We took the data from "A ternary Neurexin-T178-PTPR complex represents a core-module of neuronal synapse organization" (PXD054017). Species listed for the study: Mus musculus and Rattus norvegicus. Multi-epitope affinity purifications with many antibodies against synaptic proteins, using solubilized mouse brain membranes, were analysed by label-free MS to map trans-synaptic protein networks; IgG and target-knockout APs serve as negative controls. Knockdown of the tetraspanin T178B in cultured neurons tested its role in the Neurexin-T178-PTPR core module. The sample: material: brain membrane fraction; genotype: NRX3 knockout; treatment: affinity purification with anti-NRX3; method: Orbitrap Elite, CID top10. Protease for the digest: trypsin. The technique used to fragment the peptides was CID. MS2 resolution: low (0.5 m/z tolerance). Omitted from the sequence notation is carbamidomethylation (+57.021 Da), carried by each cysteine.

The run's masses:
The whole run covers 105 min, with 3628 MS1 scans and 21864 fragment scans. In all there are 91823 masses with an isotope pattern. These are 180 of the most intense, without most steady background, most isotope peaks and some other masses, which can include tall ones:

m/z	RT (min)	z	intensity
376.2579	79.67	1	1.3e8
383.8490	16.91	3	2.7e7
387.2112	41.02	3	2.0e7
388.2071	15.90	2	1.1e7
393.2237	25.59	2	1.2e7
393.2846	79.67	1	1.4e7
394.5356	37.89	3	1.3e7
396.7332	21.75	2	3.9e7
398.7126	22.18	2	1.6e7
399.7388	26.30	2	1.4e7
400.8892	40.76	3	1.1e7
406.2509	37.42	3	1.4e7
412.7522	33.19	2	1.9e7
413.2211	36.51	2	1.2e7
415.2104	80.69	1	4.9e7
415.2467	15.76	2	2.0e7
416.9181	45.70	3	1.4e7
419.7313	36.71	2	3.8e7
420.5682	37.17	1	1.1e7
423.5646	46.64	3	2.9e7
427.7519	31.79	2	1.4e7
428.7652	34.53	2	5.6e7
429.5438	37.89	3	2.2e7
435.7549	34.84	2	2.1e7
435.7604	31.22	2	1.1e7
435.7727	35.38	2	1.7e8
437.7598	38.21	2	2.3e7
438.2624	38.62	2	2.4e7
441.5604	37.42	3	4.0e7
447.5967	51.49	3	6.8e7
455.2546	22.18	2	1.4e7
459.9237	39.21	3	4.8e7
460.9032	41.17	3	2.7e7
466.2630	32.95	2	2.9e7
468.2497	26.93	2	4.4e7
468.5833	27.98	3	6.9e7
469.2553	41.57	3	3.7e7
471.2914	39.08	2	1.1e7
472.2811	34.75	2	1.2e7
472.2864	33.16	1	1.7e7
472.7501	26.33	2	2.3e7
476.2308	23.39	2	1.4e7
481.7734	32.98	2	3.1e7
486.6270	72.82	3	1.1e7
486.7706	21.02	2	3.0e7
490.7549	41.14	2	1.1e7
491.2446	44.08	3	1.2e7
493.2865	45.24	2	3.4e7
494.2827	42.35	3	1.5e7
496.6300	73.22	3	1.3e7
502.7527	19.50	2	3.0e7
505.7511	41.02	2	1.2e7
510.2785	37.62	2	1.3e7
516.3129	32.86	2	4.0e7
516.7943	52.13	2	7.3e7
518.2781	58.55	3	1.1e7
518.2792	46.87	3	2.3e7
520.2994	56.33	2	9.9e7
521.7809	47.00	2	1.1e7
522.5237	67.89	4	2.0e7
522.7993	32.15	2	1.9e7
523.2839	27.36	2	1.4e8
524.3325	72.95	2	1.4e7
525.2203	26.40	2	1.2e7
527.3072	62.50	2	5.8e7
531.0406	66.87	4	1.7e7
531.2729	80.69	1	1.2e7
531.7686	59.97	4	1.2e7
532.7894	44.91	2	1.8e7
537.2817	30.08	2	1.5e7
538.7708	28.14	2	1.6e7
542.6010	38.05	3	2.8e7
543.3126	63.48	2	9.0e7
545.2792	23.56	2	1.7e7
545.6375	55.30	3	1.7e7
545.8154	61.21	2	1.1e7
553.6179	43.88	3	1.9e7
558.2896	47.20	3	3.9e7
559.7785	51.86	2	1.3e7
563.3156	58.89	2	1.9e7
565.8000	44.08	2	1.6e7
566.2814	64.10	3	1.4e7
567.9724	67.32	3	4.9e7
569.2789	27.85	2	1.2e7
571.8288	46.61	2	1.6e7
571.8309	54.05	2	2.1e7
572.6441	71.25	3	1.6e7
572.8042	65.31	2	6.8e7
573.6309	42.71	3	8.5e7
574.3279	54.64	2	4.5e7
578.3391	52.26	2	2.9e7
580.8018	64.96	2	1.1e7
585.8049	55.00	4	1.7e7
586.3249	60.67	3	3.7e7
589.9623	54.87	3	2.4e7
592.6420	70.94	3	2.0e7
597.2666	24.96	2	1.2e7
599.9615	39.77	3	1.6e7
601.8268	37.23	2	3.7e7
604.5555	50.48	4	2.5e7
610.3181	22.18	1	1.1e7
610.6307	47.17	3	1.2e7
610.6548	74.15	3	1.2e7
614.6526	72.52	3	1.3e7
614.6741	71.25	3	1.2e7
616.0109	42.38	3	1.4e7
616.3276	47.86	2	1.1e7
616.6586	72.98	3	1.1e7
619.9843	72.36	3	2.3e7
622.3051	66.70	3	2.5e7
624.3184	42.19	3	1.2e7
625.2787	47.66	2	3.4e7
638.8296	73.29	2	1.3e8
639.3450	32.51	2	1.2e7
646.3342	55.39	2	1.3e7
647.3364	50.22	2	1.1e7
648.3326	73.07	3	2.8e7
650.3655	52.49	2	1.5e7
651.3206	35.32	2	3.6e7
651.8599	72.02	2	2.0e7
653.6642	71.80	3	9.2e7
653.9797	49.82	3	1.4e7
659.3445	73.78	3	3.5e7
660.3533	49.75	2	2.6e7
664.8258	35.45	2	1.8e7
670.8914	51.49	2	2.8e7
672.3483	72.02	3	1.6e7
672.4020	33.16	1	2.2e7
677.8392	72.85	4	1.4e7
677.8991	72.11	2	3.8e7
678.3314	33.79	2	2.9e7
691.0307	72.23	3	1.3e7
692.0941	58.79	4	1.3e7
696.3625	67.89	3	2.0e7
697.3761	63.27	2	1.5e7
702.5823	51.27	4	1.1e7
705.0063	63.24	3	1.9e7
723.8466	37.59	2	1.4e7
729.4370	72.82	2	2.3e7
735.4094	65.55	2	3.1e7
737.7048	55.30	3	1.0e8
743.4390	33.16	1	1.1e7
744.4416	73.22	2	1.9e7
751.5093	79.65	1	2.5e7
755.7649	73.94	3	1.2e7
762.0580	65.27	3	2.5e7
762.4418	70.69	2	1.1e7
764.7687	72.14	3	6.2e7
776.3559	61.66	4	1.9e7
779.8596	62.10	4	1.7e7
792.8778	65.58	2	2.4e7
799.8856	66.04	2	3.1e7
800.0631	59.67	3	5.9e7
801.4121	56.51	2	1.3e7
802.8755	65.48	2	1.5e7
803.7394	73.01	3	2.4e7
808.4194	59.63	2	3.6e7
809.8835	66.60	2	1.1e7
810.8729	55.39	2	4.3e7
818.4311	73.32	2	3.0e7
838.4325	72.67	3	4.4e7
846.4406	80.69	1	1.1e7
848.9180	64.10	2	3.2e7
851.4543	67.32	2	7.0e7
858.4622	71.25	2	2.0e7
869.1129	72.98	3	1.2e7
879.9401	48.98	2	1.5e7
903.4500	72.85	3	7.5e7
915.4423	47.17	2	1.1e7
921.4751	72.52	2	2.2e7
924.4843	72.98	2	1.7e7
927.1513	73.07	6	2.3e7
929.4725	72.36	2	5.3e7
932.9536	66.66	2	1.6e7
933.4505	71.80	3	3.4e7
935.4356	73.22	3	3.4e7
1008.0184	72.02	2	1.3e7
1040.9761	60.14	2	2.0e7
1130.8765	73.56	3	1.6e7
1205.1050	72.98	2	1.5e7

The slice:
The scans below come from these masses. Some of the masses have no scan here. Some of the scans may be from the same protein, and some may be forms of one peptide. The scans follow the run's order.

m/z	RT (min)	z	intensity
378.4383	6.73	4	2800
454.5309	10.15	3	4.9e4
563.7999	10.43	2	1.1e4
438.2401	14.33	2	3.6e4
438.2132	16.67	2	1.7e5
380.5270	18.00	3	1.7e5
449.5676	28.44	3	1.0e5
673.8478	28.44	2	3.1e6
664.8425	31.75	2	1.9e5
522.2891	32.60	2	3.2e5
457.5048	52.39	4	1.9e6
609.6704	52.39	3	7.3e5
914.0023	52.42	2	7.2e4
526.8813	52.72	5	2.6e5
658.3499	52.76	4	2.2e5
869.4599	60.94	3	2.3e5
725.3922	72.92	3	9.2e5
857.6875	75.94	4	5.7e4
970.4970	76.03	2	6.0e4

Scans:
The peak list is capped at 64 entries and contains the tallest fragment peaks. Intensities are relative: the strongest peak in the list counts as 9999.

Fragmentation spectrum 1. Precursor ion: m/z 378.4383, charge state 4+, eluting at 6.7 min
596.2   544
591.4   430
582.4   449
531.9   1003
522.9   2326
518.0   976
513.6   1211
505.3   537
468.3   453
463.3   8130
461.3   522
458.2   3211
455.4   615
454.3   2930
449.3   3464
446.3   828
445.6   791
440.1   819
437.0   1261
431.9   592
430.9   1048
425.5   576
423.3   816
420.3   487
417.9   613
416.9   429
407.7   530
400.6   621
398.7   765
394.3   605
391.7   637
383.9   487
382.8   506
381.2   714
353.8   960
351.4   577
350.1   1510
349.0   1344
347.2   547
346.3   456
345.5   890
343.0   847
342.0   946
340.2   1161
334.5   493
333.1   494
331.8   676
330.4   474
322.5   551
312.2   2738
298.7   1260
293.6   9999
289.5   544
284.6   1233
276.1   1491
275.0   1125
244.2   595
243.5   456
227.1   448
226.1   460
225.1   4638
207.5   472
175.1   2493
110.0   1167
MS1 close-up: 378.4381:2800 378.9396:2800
Annotation: 175.1 [y1], 312.2 [y2], 449.3 [y3], 225.1 [y3++], 293.6 [y4++], 407.7 [y6++], 458.2 [y7++], 244.2 [b2], 381.2 [b3], 468.3 [b4], 596.2 [b5], 298.7 [b5++], 463.3 [b8++], 531.9 [b9++], 340.2 [b6-H2O++], 454.3 [b8-H2O++], 110.0 [immonium H]
Peptide: SRHSQTIDHHHR (99%)
Protein: Regulating synaptic membrane exocytosis 2 (Rims2, D9HP81, Mus musculus)

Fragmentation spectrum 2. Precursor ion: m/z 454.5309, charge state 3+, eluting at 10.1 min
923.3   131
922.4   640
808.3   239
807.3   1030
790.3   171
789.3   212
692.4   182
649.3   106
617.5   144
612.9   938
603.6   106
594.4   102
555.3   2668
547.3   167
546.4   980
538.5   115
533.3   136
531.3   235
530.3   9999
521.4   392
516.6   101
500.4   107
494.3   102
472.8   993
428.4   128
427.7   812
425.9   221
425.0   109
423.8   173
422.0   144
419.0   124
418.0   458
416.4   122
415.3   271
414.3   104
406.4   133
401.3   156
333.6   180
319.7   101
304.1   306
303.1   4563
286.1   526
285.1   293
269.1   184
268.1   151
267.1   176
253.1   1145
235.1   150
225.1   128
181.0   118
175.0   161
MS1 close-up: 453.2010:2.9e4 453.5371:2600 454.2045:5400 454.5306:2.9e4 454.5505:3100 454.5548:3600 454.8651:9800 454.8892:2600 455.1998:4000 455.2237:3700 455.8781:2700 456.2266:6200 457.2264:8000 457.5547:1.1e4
Annotation: 303.1 [y2], 418.0 [y3], 555.3 [y8++], 612.9 [y9++], 253.1 [b2], 415.3 [b6++], 472.8 [b7++], 530.3 [b8++], 285.1 [y2-H2O], 286.1 [y2-NH3], 807.3 [y6-H2O], 546.4 [y8-H2O++], 521.4 [b8-H2O++], 419.0 [y3 iso1]
Peptide: HDQREYDDQR (99%)
Protein: Nucleotidyltransferase MB21D2 (Mb21d2, D3Z742, Mus musculus)

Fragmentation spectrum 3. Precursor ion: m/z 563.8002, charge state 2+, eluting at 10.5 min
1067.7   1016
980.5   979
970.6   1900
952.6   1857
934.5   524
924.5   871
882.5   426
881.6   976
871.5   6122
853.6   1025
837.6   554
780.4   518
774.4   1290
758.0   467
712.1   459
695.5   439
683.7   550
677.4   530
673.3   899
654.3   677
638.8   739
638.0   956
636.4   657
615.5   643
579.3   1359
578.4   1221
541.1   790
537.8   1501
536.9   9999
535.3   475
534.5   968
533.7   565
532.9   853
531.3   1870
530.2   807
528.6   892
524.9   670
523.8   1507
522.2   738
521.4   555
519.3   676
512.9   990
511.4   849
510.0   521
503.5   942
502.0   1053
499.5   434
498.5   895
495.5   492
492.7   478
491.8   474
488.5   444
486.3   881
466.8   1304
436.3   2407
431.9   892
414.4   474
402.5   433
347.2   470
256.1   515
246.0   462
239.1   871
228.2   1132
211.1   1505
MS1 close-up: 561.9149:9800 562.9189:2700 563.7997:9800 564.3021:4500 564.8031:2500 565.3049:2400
Annotation: 347.2 [y3], 677.4 [y7], 774.4 [y8], 871.5 [y9], 436.3 [y9++], 970.6 [y10], 256.1 [b2], 579.3 [b5], 636.4 [b6], 780.4 [b8], 881.6 [b9], 952.6 [b10], 531.3 [y6-NH3], 239.1 [b2-NH3], 934.5 [b10-H2O], 695.5 [a7], 924.5 [a10], 228.2 [y2-H2O or a2], 853.6 [a9 or y9-H2O], 882.5 [b9 iso1]
Peptide: RVPPEGSGTAR (99%)
Protein: RIMS binding protein 2 (Rimbp2, A0A5F8MPV6, Mus musculus)

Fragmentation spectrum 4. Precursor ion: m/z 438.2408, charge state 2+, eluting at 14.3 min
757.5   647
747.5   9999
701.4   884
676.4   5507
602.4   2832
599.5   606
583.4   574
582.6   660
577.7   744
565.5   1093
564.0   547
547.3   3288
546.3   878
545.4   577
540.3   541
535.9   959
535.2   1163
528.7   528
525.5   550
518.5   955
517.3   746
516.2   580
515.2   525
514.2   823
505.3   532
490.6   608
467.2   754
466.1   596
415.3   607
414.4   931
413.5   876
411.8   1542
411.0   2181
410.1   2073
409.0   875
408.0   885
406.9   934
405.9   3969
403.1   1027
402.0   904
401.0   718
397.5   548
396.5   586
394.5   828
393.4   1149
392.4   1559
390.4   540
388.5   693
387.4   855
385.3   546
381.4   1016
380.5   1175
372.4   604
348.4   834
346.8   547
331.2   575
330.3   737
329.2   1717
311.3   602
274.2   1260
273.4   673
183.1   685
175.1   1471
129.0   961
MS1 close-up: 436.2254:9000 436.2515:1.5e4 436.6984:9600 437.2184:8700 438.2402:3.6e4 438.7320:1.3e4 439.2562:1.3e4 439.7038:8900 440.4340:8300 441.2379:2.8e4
Annotation: 175.1 [y1], 387.4 [y3], 547.3 [y4], 676.4 [y5], 747.5 [y6], 329.2 [b3], 602.4 [b5], 701.4 [b6], 183.1 [b2-NH3], 311.3 [b3-H2O], 274.2 [y2 or y4++]
Peptide: KAECIVR (90%); or KAEMLQR (5%)
Protein: Endothelin-converting enzyme-like 1 (Ecel1, Q9JMI0, Mus musculus)

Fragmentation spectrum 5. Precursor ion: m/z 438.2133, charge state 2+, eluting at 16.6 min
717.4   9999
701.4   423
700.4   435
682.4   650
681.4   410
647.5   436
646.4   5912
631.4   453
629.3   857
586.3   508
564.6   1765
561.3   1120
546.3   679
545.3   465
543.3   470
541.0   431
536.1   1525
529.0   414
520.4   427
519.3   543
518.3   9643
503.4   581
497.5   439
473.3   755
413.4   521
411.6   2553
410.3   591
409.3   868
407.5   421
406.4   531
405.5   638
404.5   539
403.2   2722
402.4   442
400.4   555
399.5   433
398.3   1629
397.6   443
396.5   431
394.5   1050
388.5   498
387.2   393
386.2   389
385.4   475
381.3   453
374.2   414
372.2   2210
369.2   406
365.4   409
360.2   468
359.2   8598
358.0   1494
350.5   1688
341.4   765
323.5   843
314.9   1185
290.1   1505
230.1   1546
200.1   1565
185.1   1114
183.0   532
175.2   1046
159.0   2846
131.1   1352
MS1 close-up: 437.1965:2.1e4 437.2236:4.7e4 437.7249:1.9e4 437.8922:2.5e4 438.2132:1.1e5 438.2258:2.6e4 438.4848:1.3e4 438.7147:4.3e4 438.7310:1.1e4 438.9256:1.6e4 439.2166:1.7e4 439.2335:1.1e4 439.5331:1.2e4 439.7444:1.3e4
Annotation: 175.2 [y1], 290.1 [y2], 403.2 [y3], 518.3 [y4], 646.4 [y5], 717.4 [y6], 359.2 [y6++], 159.0 [b2], 230.1 [b3], 473.3 [b5], 586.3 [b6], 701.4 [b7], 629.3 [y5-NH3], 314.9 [y5-H2O++], 700.4 [y6-NH3], 131.1 [a2], 519.3 [y4 iso1], 647.5 [y5 iso1]
Peptide: SAAQDLDR (99%)
Protein: Liprin-alpha 4 (Ppfia4, B8QI36, Mus musculus)

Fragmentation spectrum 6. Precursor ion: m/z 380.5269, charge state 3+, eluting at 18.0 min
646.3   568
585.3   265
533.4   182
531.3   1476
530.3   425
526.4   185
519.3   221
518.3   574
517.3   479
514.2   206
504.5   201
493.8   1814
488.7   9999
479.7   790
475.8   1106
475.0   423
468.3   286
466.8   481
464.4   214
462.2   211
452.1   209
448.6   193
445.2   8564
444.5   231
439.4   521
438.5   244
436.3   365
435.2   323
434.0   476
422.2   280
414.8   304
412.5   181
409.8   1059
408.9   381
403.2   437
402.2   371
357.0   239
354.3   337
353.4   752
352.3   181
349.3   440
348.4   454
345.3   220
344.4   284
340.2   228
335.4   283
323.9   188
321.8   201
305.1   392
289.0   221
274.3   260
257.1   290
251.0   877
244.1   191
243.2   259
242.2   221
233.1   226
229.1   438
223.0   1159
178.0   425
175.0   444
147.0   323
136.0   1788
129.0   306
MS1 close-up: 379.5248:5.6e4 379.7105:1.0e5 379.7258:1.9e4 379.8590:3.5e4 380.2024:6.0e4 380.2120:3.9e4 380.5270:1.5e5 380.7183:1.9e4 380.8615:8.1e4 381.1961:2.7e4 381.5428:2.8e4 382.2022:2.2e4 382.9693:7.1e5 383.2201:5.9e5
Annotation: 445.2 [y8++], 488.7 [y9++], 251.0 [b2], 531.3 [y5-H2O], 223.0 [a2], 136.0 [immonium Y]
Peptide: YSALRDESAK (99%)
Protein: Liprin-alpha 4 (Ppfia4, B8QI36, Mus musculus)

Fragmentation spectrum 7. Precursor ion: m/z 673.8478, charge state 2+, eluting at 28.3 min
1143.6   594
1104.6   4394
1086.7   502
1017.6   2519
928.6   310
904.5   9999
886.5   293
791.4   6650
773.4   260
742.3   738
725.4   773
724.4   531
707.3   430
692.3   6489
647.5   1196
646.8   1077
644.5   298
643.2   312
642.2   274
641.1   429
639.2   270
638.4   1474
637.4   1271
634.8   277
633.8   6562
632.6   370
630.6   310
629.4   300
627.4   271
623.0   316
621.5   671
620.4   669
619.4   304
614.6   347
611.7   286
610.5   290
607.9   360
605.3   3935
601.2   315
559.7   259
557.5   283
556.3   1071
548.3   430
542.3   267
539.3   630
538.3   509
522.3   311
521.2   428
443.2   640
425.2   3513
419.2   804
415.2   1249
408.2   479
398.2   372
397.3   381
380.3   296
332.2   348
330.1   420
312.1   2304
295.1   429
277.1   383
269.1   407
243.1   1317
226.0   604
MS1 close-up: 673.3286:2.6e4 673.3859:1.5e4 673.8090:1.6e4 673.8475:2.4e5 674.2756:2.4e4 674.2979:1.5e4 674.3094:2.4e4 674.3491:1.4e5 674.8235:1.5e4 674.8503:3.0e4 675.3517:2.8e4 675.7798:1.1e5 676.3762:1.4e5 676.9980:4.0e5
Annotation: 332.2 [y4], 419.2 [y5], 548.3 [y6], 605.3 [y7], 692.3 [y8], 791.4 [y9], 904.5 [y10], 1017.6 [y11], 1104.6 [y12], 243.1 [b2], 330.1 [b3], 443.2 [b4], 556.3 [b5], 928.6 [b9], 1143.6 [b12], 773.4 [y9-H2O], 886.5 [y10-H2O], 1086.7 [y12-H2O], 226.0 [b2-NH3], 312.1 [b3-H2O], 425.2 [b4-H2O], 538.3 [b5-H2O], 539.3 [b5-NH3], 637.4 [b6-H2O], 638.4 [b6-NH3], 724.4 [b7-H2O], 725.4 [b7-NH3], 415.2 [a4], 627.4 [a6], 557.5 [b5 iso1], 639.2 [b6-NH3 iso1]
Peptide: NQSIIVSGESGAGK (99%)
Protein: Unconventional myosin-Va (Myo5a, Q99104, Mus musculus) (or a close relative)

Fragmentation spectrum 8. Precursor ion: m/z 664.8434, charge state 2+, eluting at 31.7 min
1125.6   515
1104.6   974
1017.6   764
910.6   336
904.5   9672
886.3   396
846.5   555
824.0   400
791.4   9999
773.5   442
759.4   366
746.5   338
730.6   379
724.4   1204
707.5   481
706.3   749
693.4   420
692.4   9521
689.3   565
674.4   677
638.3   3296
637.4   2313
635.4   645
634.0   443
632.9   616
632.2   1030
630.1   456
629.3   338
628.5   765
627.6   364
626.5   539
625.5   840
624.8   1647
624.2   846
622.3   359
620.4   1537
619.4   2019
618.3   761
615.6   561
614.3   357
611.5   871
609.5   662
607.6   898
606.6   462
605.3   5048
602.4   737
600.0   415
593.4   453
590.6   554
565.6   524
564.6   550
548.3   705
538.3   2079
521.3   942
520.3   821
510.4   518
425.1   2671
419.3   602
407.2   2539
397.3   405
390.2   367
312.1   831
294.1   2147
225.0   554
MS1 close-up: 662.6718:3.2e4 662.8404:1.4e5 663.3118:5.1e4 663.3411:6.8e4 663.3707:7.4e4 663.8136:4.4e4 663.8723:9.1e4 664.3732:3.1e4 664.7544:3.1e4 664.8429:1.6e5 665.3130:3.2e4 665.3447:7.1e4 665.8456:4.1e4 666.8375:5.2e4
Annotation: 419.3 [y5], 548.3 [y6], 605.3 [y7], 692.4 [y8], 791.4 [y9], 904.5 [y10], 1017.6 [y11], 312.1 [b3], 425.1 [b4], 538.3 [b5], 637.4 [b6], 724.4 [b7], 910.6 [b9], 1125.6 [b12], 225.0 [b2-H2O], 294.1 [b3-H2O], 407.2 [b4-H2O], 520.3 [b5-H2O], 521.3 [b5-NH3], 619.4 [b6-H2O], 706.3 [b7-H2O], 397.3 [a4], 510.4 [a5], 609.5 [a6], 693.4 [y8 iso1]
Peptide: NQS[Dehydrated]IIVSGESGAGK (40%)
Protein: Unconventional myosin-Va (Myo5a, Q99104, Mus musculus) (or a close relative), if the peptide is right

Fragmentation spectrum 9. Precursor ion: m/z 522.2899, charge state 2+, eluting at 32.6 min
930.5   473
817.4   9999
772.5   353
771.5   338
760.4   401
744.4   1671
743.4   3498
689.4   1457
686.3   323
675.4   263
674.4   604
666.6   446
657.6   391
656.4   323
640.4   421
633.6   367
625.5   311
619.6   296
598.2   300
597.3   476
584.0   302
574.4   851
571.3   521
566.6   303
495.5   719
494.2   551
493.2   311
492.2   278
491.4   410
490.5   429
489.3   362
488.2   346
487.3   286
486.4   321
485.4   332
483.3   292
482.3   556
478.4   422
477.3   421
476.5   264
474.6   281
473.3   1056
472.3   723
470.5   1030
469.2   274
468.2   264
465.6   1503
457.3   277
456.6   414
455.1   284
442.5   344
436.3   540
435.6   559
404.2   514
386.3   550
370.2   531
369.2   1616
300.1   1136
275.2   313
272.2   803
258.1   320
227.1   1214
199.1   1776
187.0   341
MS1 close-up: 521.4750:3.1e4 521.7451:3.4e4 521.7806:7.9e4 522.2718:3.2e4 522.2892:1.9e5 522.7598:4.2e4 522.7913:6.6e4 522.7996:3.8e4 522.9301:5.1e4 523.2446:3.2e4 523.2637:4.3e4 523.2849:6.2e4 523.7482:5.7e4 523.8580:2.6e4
Annotation: 275.2 [y2], 404.2 [y3], 574.4 [y5], 689.4 [y6], 760.4 [y7], 817.4 [y8], 930.5 [y9], 465.6 [y9++], 227.1 [b2], 640.4 [b7], 386.3 [y3-H2O], 743.4 [y7-NH3], 199.1 [a2], 744.4 [y7-NH3 iso1]
Peptide: LLGADAVEQK (99%)
Protein: Endothelin-converting enzyme-like 1 (Ecel1, Q9JMI0, Mus musculus)

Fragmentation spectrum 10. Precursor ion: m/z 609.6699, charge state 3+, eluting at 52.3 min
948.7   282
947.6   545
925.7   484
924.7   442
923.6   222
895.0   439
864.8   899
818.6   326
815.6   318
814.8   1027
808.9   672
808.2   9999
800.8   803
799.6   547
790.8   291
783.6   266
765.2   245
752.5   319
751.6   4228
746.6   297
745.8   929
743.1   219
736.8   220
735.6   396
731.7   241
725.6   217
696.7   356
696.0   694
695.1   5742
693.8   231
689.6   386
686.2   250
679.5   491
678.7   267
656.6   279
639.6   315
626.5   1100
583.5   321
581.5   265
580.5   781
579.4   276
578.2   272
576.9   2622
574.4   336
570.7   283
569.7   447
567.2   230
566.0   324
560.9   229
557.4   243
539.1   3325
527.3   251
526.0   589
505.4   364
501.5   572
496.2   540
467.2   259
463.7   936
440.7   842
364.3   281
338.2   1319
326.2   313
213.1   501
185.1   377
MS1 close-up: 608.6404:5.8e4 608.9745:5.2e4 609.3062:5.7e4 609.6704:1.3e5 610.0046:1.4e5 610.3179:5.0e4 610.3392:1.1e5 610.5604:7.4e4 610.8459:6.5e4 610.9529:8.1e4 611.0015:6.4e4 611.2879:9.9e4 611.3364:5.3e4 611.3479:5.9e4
Annotation: 338.2 [y2], 467.2 [y3], 580.5 [y4], 440.7 [y7++], 505.4 [y8++], 626.5 [y10++], 695.1 [y11++], 463.7 [y11+++], 751.6 [y12++], 808.2 [y13++], 539.1 [y13+++], 864.8 [y14++], 576.9 [y14+++], 213.1 [b2], 326.2 [b3], 689.6 [b6], 818.6 [b7], 947.6 [b8], 745.8 [b13++], 581.5 [y4 iso1], 948.7 [b8 iso1]
Peptide: VLLLHLEEGKDLEYR (99%)
Protein: Unconventional myosin-Va (Myo5a, Q99104, Mus musculus)

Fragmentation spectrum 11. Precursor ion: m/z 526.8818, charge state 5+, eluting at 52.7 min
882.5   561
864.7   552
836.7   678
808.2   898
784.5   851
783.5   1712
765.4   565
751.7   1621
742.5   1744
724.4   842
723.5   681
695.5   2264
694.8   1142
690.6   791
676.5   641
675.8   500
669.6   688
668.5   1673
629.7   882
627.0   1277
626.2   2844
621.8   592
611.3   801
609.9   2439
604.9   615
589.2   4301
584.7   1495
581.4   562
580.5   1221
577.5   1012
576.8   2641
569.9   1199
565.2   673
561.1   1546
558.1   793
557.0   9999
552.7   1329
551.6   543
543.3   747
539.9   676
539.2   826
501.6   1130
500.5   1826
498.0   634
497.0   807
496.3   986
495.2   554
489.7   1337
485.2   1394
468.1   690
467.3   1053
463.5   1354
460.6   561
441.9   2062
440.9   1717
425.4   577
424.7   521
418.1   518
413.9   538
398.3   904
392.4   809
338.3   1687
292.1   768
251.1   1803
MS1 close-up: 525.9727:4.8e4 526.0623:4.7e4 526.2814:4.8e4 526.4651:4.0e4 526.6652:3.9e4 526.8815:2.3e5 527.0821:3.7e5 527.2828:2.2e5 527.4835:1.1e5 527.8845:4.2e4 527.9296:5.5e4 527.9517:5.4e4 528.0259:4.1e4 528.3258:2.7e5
Compared with scan 10, this peptide measures about 803.38 Da heavier. Shared peaks include that scan's y2, y3, y4, y7++, y11++, y12++, y13++ and y14++.
Annotation: 338.3 [y2], 467.3 [y3], 580.5 [y4], 695.5 [y5], 440.9 [y7++], 569.9 [y9++], 694.8 [y11++], 751.7 [y12++], 808.2 [y13++], 864.7 [y14++], 676.5 [b6], 690.6 [b12++], 584.7 [b15+++], 543.3 [b5-H2O], 742.5 [y19+++ or y12-H2O++], 581.4 [y4 iso1]
Peptide: DYKPGDKVLLLHLEEGKDLEYR (99%)
Protein: Unconventional myosin-Va (Myo5a, Q99104, Mus musculus)

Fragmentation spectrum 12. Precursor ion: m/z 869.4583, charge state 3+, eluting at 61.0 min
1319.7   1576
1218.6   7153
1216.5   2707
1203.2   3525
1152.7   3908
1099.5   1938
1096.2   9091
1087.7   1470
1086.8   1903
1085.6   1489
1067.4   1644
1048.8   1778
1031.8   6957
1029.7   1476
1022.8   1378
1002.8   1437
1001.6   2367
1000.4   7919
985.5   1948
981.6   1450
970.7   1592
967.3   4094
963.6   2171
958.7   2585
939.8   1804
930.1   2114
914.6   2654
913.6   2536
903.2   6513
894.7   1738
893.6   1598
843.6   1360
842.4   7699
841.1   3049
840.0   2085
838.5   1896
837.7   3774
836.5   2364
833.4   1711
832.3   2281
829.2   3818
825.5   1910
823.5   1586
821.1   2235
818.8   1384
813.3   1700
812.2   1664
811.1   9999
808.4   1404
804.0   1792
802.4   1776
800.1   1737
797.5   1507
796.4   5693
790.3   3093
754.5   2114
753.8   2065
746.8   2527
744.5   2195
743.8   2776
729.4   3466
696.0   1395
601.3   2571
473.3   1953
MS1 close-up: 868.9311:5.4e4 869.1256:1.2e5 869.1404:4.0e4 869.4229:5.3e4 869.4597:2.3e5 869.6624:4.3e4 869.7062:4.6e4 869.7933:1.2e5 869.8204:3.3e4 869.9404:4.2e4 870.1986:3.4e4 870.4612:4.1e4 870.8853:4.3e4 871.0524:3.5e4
Annotation: 473.3 [y5], 601.3 [y6], 729.4 [y7], 842.4 [y8], 913.6 [y9], 1000.4 [y10], 1099.5 [y11], 811.1 [y16++], 903.2 [y18++], 967.3 [y19++], 1031.8 [y20++], 1096.2 [y21++], 1152.7 [y22++], 1203.2 [y23++], 914.6 [b8], 985.5 [b9], 1067.4 [b20++], 930.1 [b18-H2O++], 843.6 [y8 iso1], 1001.6 [y10 iso1]
Peptide: VTTLEEQLAGAHQQVSALQQGAGIR with an M+1 precursor (90%)
Protein: Liprin-alpha 4 (Ppfia4, B8QI36, Mus musculus)

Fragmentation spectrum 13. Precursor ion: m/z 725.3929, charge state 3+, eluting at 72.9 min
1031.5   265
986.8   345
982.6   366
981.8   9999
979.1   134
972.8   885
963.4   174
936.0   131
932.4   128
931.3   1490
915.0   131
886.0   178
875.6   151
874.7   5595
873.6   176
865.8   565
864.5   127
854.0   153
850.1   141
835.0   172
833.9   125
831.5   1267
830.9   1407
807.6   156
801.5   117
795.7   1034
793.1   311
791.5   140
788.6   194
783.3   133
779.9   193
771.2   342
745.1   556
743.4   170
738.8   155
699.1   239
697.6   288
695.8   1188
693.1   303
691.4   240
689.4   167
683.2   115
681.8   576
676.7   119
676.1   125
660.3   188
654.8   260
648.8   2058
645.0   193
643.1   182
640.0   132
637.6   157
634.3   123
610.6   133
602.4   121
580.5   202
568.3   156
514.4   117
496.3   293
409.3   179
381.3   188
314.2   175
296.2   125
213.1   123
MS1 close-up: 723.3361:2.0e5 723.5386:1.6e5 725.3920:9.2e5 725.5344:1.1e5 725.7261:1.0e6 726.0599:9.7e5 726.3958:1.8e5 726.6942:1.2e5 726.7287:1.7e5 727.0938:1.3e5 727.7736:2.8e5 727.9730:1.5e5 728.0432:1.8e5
Annotation: 580.5 [y10++], 695.8 [y12++], 745.1 [y13++], 795.7 [y14++], 830.9 [y15++], 874.7 [y16++], 931.3 [y17++], 981.8 [y18++], 654.8 [y18+++], 1031.5 [y19++], 648.8 [y18-H2O+++], 496.3 [b5-H2O], 972.8 [y18-H2O++ or y18-NH3++]
Peptide: LVTLSATVTELEEDLGTARR (99%)
Protein: Liprin-alpha 4 (Ppfia4, B8QI36, Mus musculus)

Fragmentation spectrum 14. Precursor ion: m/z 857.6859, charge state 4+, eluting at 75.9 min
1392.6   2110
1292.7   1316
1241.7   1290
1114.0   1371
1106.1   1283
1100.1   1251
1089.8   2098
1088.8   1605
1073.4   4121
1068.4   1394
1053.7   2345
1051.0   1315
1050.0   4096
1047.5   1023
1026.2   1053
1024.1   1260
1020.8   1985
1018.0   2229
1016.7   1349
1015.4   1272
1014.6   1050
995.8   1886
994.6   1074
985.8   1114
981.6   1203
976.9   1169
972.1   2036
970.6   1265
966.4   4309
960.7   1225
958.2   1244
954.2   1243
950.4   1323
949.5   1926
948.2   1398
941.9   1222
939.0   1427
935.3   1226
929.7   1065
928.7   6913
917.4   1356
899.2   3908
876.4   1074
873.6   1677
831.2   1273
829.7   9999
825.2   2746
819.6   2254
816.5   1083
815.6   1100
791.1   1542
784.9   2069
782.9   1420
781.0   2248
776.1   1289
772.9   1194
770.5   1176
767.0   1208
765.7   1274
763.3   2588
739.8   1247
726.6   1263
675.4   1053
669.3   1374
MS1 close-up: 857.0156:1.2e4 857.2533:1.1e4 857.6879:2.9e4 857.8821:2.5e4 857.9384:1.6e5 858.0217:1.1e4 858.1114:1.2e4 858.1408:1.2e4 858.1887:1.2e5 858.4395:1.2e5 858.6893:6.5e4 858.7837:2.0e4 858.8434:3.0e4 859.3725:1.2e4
Annotation: 770.5 [y6], 1241.7 [y10], 949.5 [y16++], 1018.0 [y17++], 1053.7 [y18++], 1292.7 [y22++], 928.7 [y24+++], 966.4 [y25+++], 1050.0 [y27+++], 1073.4 [y28+++], 994.6 [y8-NH3]
Peptide: LPASYLAQEDYAAHFLLGLIDDLQHCLVNK (99%)
Protein: Nucleotidyltransferase MB21D2 (Mb21d2, D3Z742, Mus musculus)

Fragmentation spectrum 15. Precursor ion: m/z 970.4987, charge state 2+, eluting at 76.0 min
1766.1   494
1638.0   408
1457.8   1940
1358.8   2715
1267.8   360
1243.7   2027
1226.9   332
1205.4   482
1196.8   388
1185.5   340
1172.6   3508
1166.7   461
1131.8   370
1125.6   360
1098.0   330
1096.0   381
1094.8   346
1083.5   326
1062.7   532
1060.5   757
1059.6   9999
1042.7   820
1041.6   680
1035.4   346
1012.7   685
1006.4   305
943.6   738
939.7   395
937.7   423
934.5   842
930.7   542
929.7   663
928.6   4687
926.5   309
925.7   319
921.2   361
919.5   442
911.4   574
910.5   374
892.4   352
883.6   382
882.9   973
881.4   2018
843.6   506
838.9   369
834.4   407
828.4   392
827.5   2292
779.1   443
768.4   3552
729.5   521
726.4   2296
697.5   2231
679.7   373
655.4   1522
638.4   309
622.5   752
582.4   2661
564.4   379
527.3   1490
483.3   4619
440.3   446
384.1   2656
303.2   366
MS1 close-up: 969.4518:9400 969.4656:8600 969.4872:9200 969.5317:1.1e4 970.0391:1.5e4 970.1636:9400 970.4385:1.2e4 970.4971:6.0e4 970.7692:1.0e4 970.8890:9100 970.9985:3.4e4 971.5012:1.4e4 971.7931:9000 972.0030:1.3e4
Annotation: 303.2 [y2], 440.3 [y3], 527.3 [y4], 655.4 [y5], 726.4 [y6], 827.5 [y7], 928.6 [y8], 1059.6 [y9], 1172.6 [y10], 1243.7 [y11], 622.5 [y11++], 1358.8 [y12], 1457.8 [y13], 729.5 [y13++], 779.1 [y14++], 843.6 [y15++], 384.1 [b3], 483.3 [b4], 582.4 [b5], 697.5 [b6], 768.4 [b7], 881.4 [b8], 1012.7 [b9], 1638.0 [b15], 1766.1 [b16], 638.4 [y5-NH3], 910.5 [y8-H2O], 1041.6 [y9-H2O], 564.4 [b5-H2O], 1196.8 [b11-H2O], 1267.8 [b12-H2O], 828.4 [y7 iso1], 929.7 [y8 iso1], 1060.5 [y9 iso1]
Peptide: [Formyl]-IIEVVDAIMTTAQSHQR (90%)
Protein: ATP-dependent 6-phosphofructokinase, platelet type (Pfkp, Q9WUA3, Mus musculus)

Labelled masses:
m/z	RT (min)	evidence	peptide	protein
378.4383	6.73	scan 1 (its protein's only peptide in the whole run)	SRHSQTIDHHHR	Rims2 (rests on one peptide)
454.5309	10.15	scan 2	HDQREYDDQR	Mb21d2
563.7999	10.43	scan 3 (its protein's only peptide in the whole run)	RVPPEGSGTAR	Rimbp2 (rests on one peptide)
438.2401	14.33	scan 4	KAECIVR	Ecel1
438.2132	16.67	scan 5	SAAQDLDR	Ppfia4
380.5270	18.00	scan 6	YSALRDESAK	Ppfia4
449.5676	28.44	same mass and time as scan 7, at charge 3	NQSIIVSGESGAGK	Myo5a (or a close relative)
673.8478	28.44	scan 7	NQSIIVSGESGAGK	Myo5a (or a close relative)
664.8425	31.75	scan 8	NQS[Dehydrated]IIVSGESGAGK (only a guess)	Myo5a (or a close relative), if the peptide is right
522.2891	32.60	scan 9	LLGADAVEQK	Ecel1
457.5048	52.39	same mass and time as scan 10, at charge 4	VLLLHLEEGKDLEYR	Myo5a
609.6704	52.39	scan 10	VLLLHLEEGKDLEYR	Myo5a
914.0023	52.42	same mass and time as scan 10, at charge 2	VLLLHLEEGKDLEYR	Myo5a
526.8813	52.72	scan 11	DYKPGDKVLLLHLEEGKDLEYR	Myo5a
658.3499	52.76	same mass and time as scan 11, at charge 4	DYKPGDKVLLLHLEEGKDLEYR	Myo5a
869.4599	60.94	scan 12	VTTLEEQLAGAHQQVSALQQGAGIR with an M+1 precursor	Ppfia4
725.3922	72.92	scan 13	LVTLSATVTELEEDLGTARR	Ppfia4
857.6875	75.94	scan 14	LPASYLAQEDYAAHFLLGLIDDLQHCLVNK	Mb21d2
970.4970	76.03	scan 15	[Formyl]-IIEVVDAIMTTAQSHQR	Pfkp

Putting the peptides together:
- Scans 2 and 14: 2 peptides of Nucleotidyltransferase MB21D2 (Mb21d2, D3Z742, Mus musculus). These scans cover residues 46-55 and 343-372 of its 491 residues.
- Scans 4 and 9: 2 peptides of Endothelin-converting enzyme-like 1 (Ecel1, Q9JMI0, Mus musculus). These scans cover residues 300-309 and 646-652 of its 775 residues.
- Scans 5, 6, 12 and 13: 4 peptides of Liprin-alpha 4 (Ppfia4, B8QI36, Mus musculus). These scans cover residues 179-203, 249-268, 510-519 and 656-663 of its 1187 residues.
- Scans 7, 10 and 11: 3 peptides of Unconventional myosin-Va (Myo5a, Q99104, Mus musculus). These scans cover residues 30-51 and 156-169 of its 1853 residues. 1 of the peptides could also come from a close relative. Scan 8 may belong here too.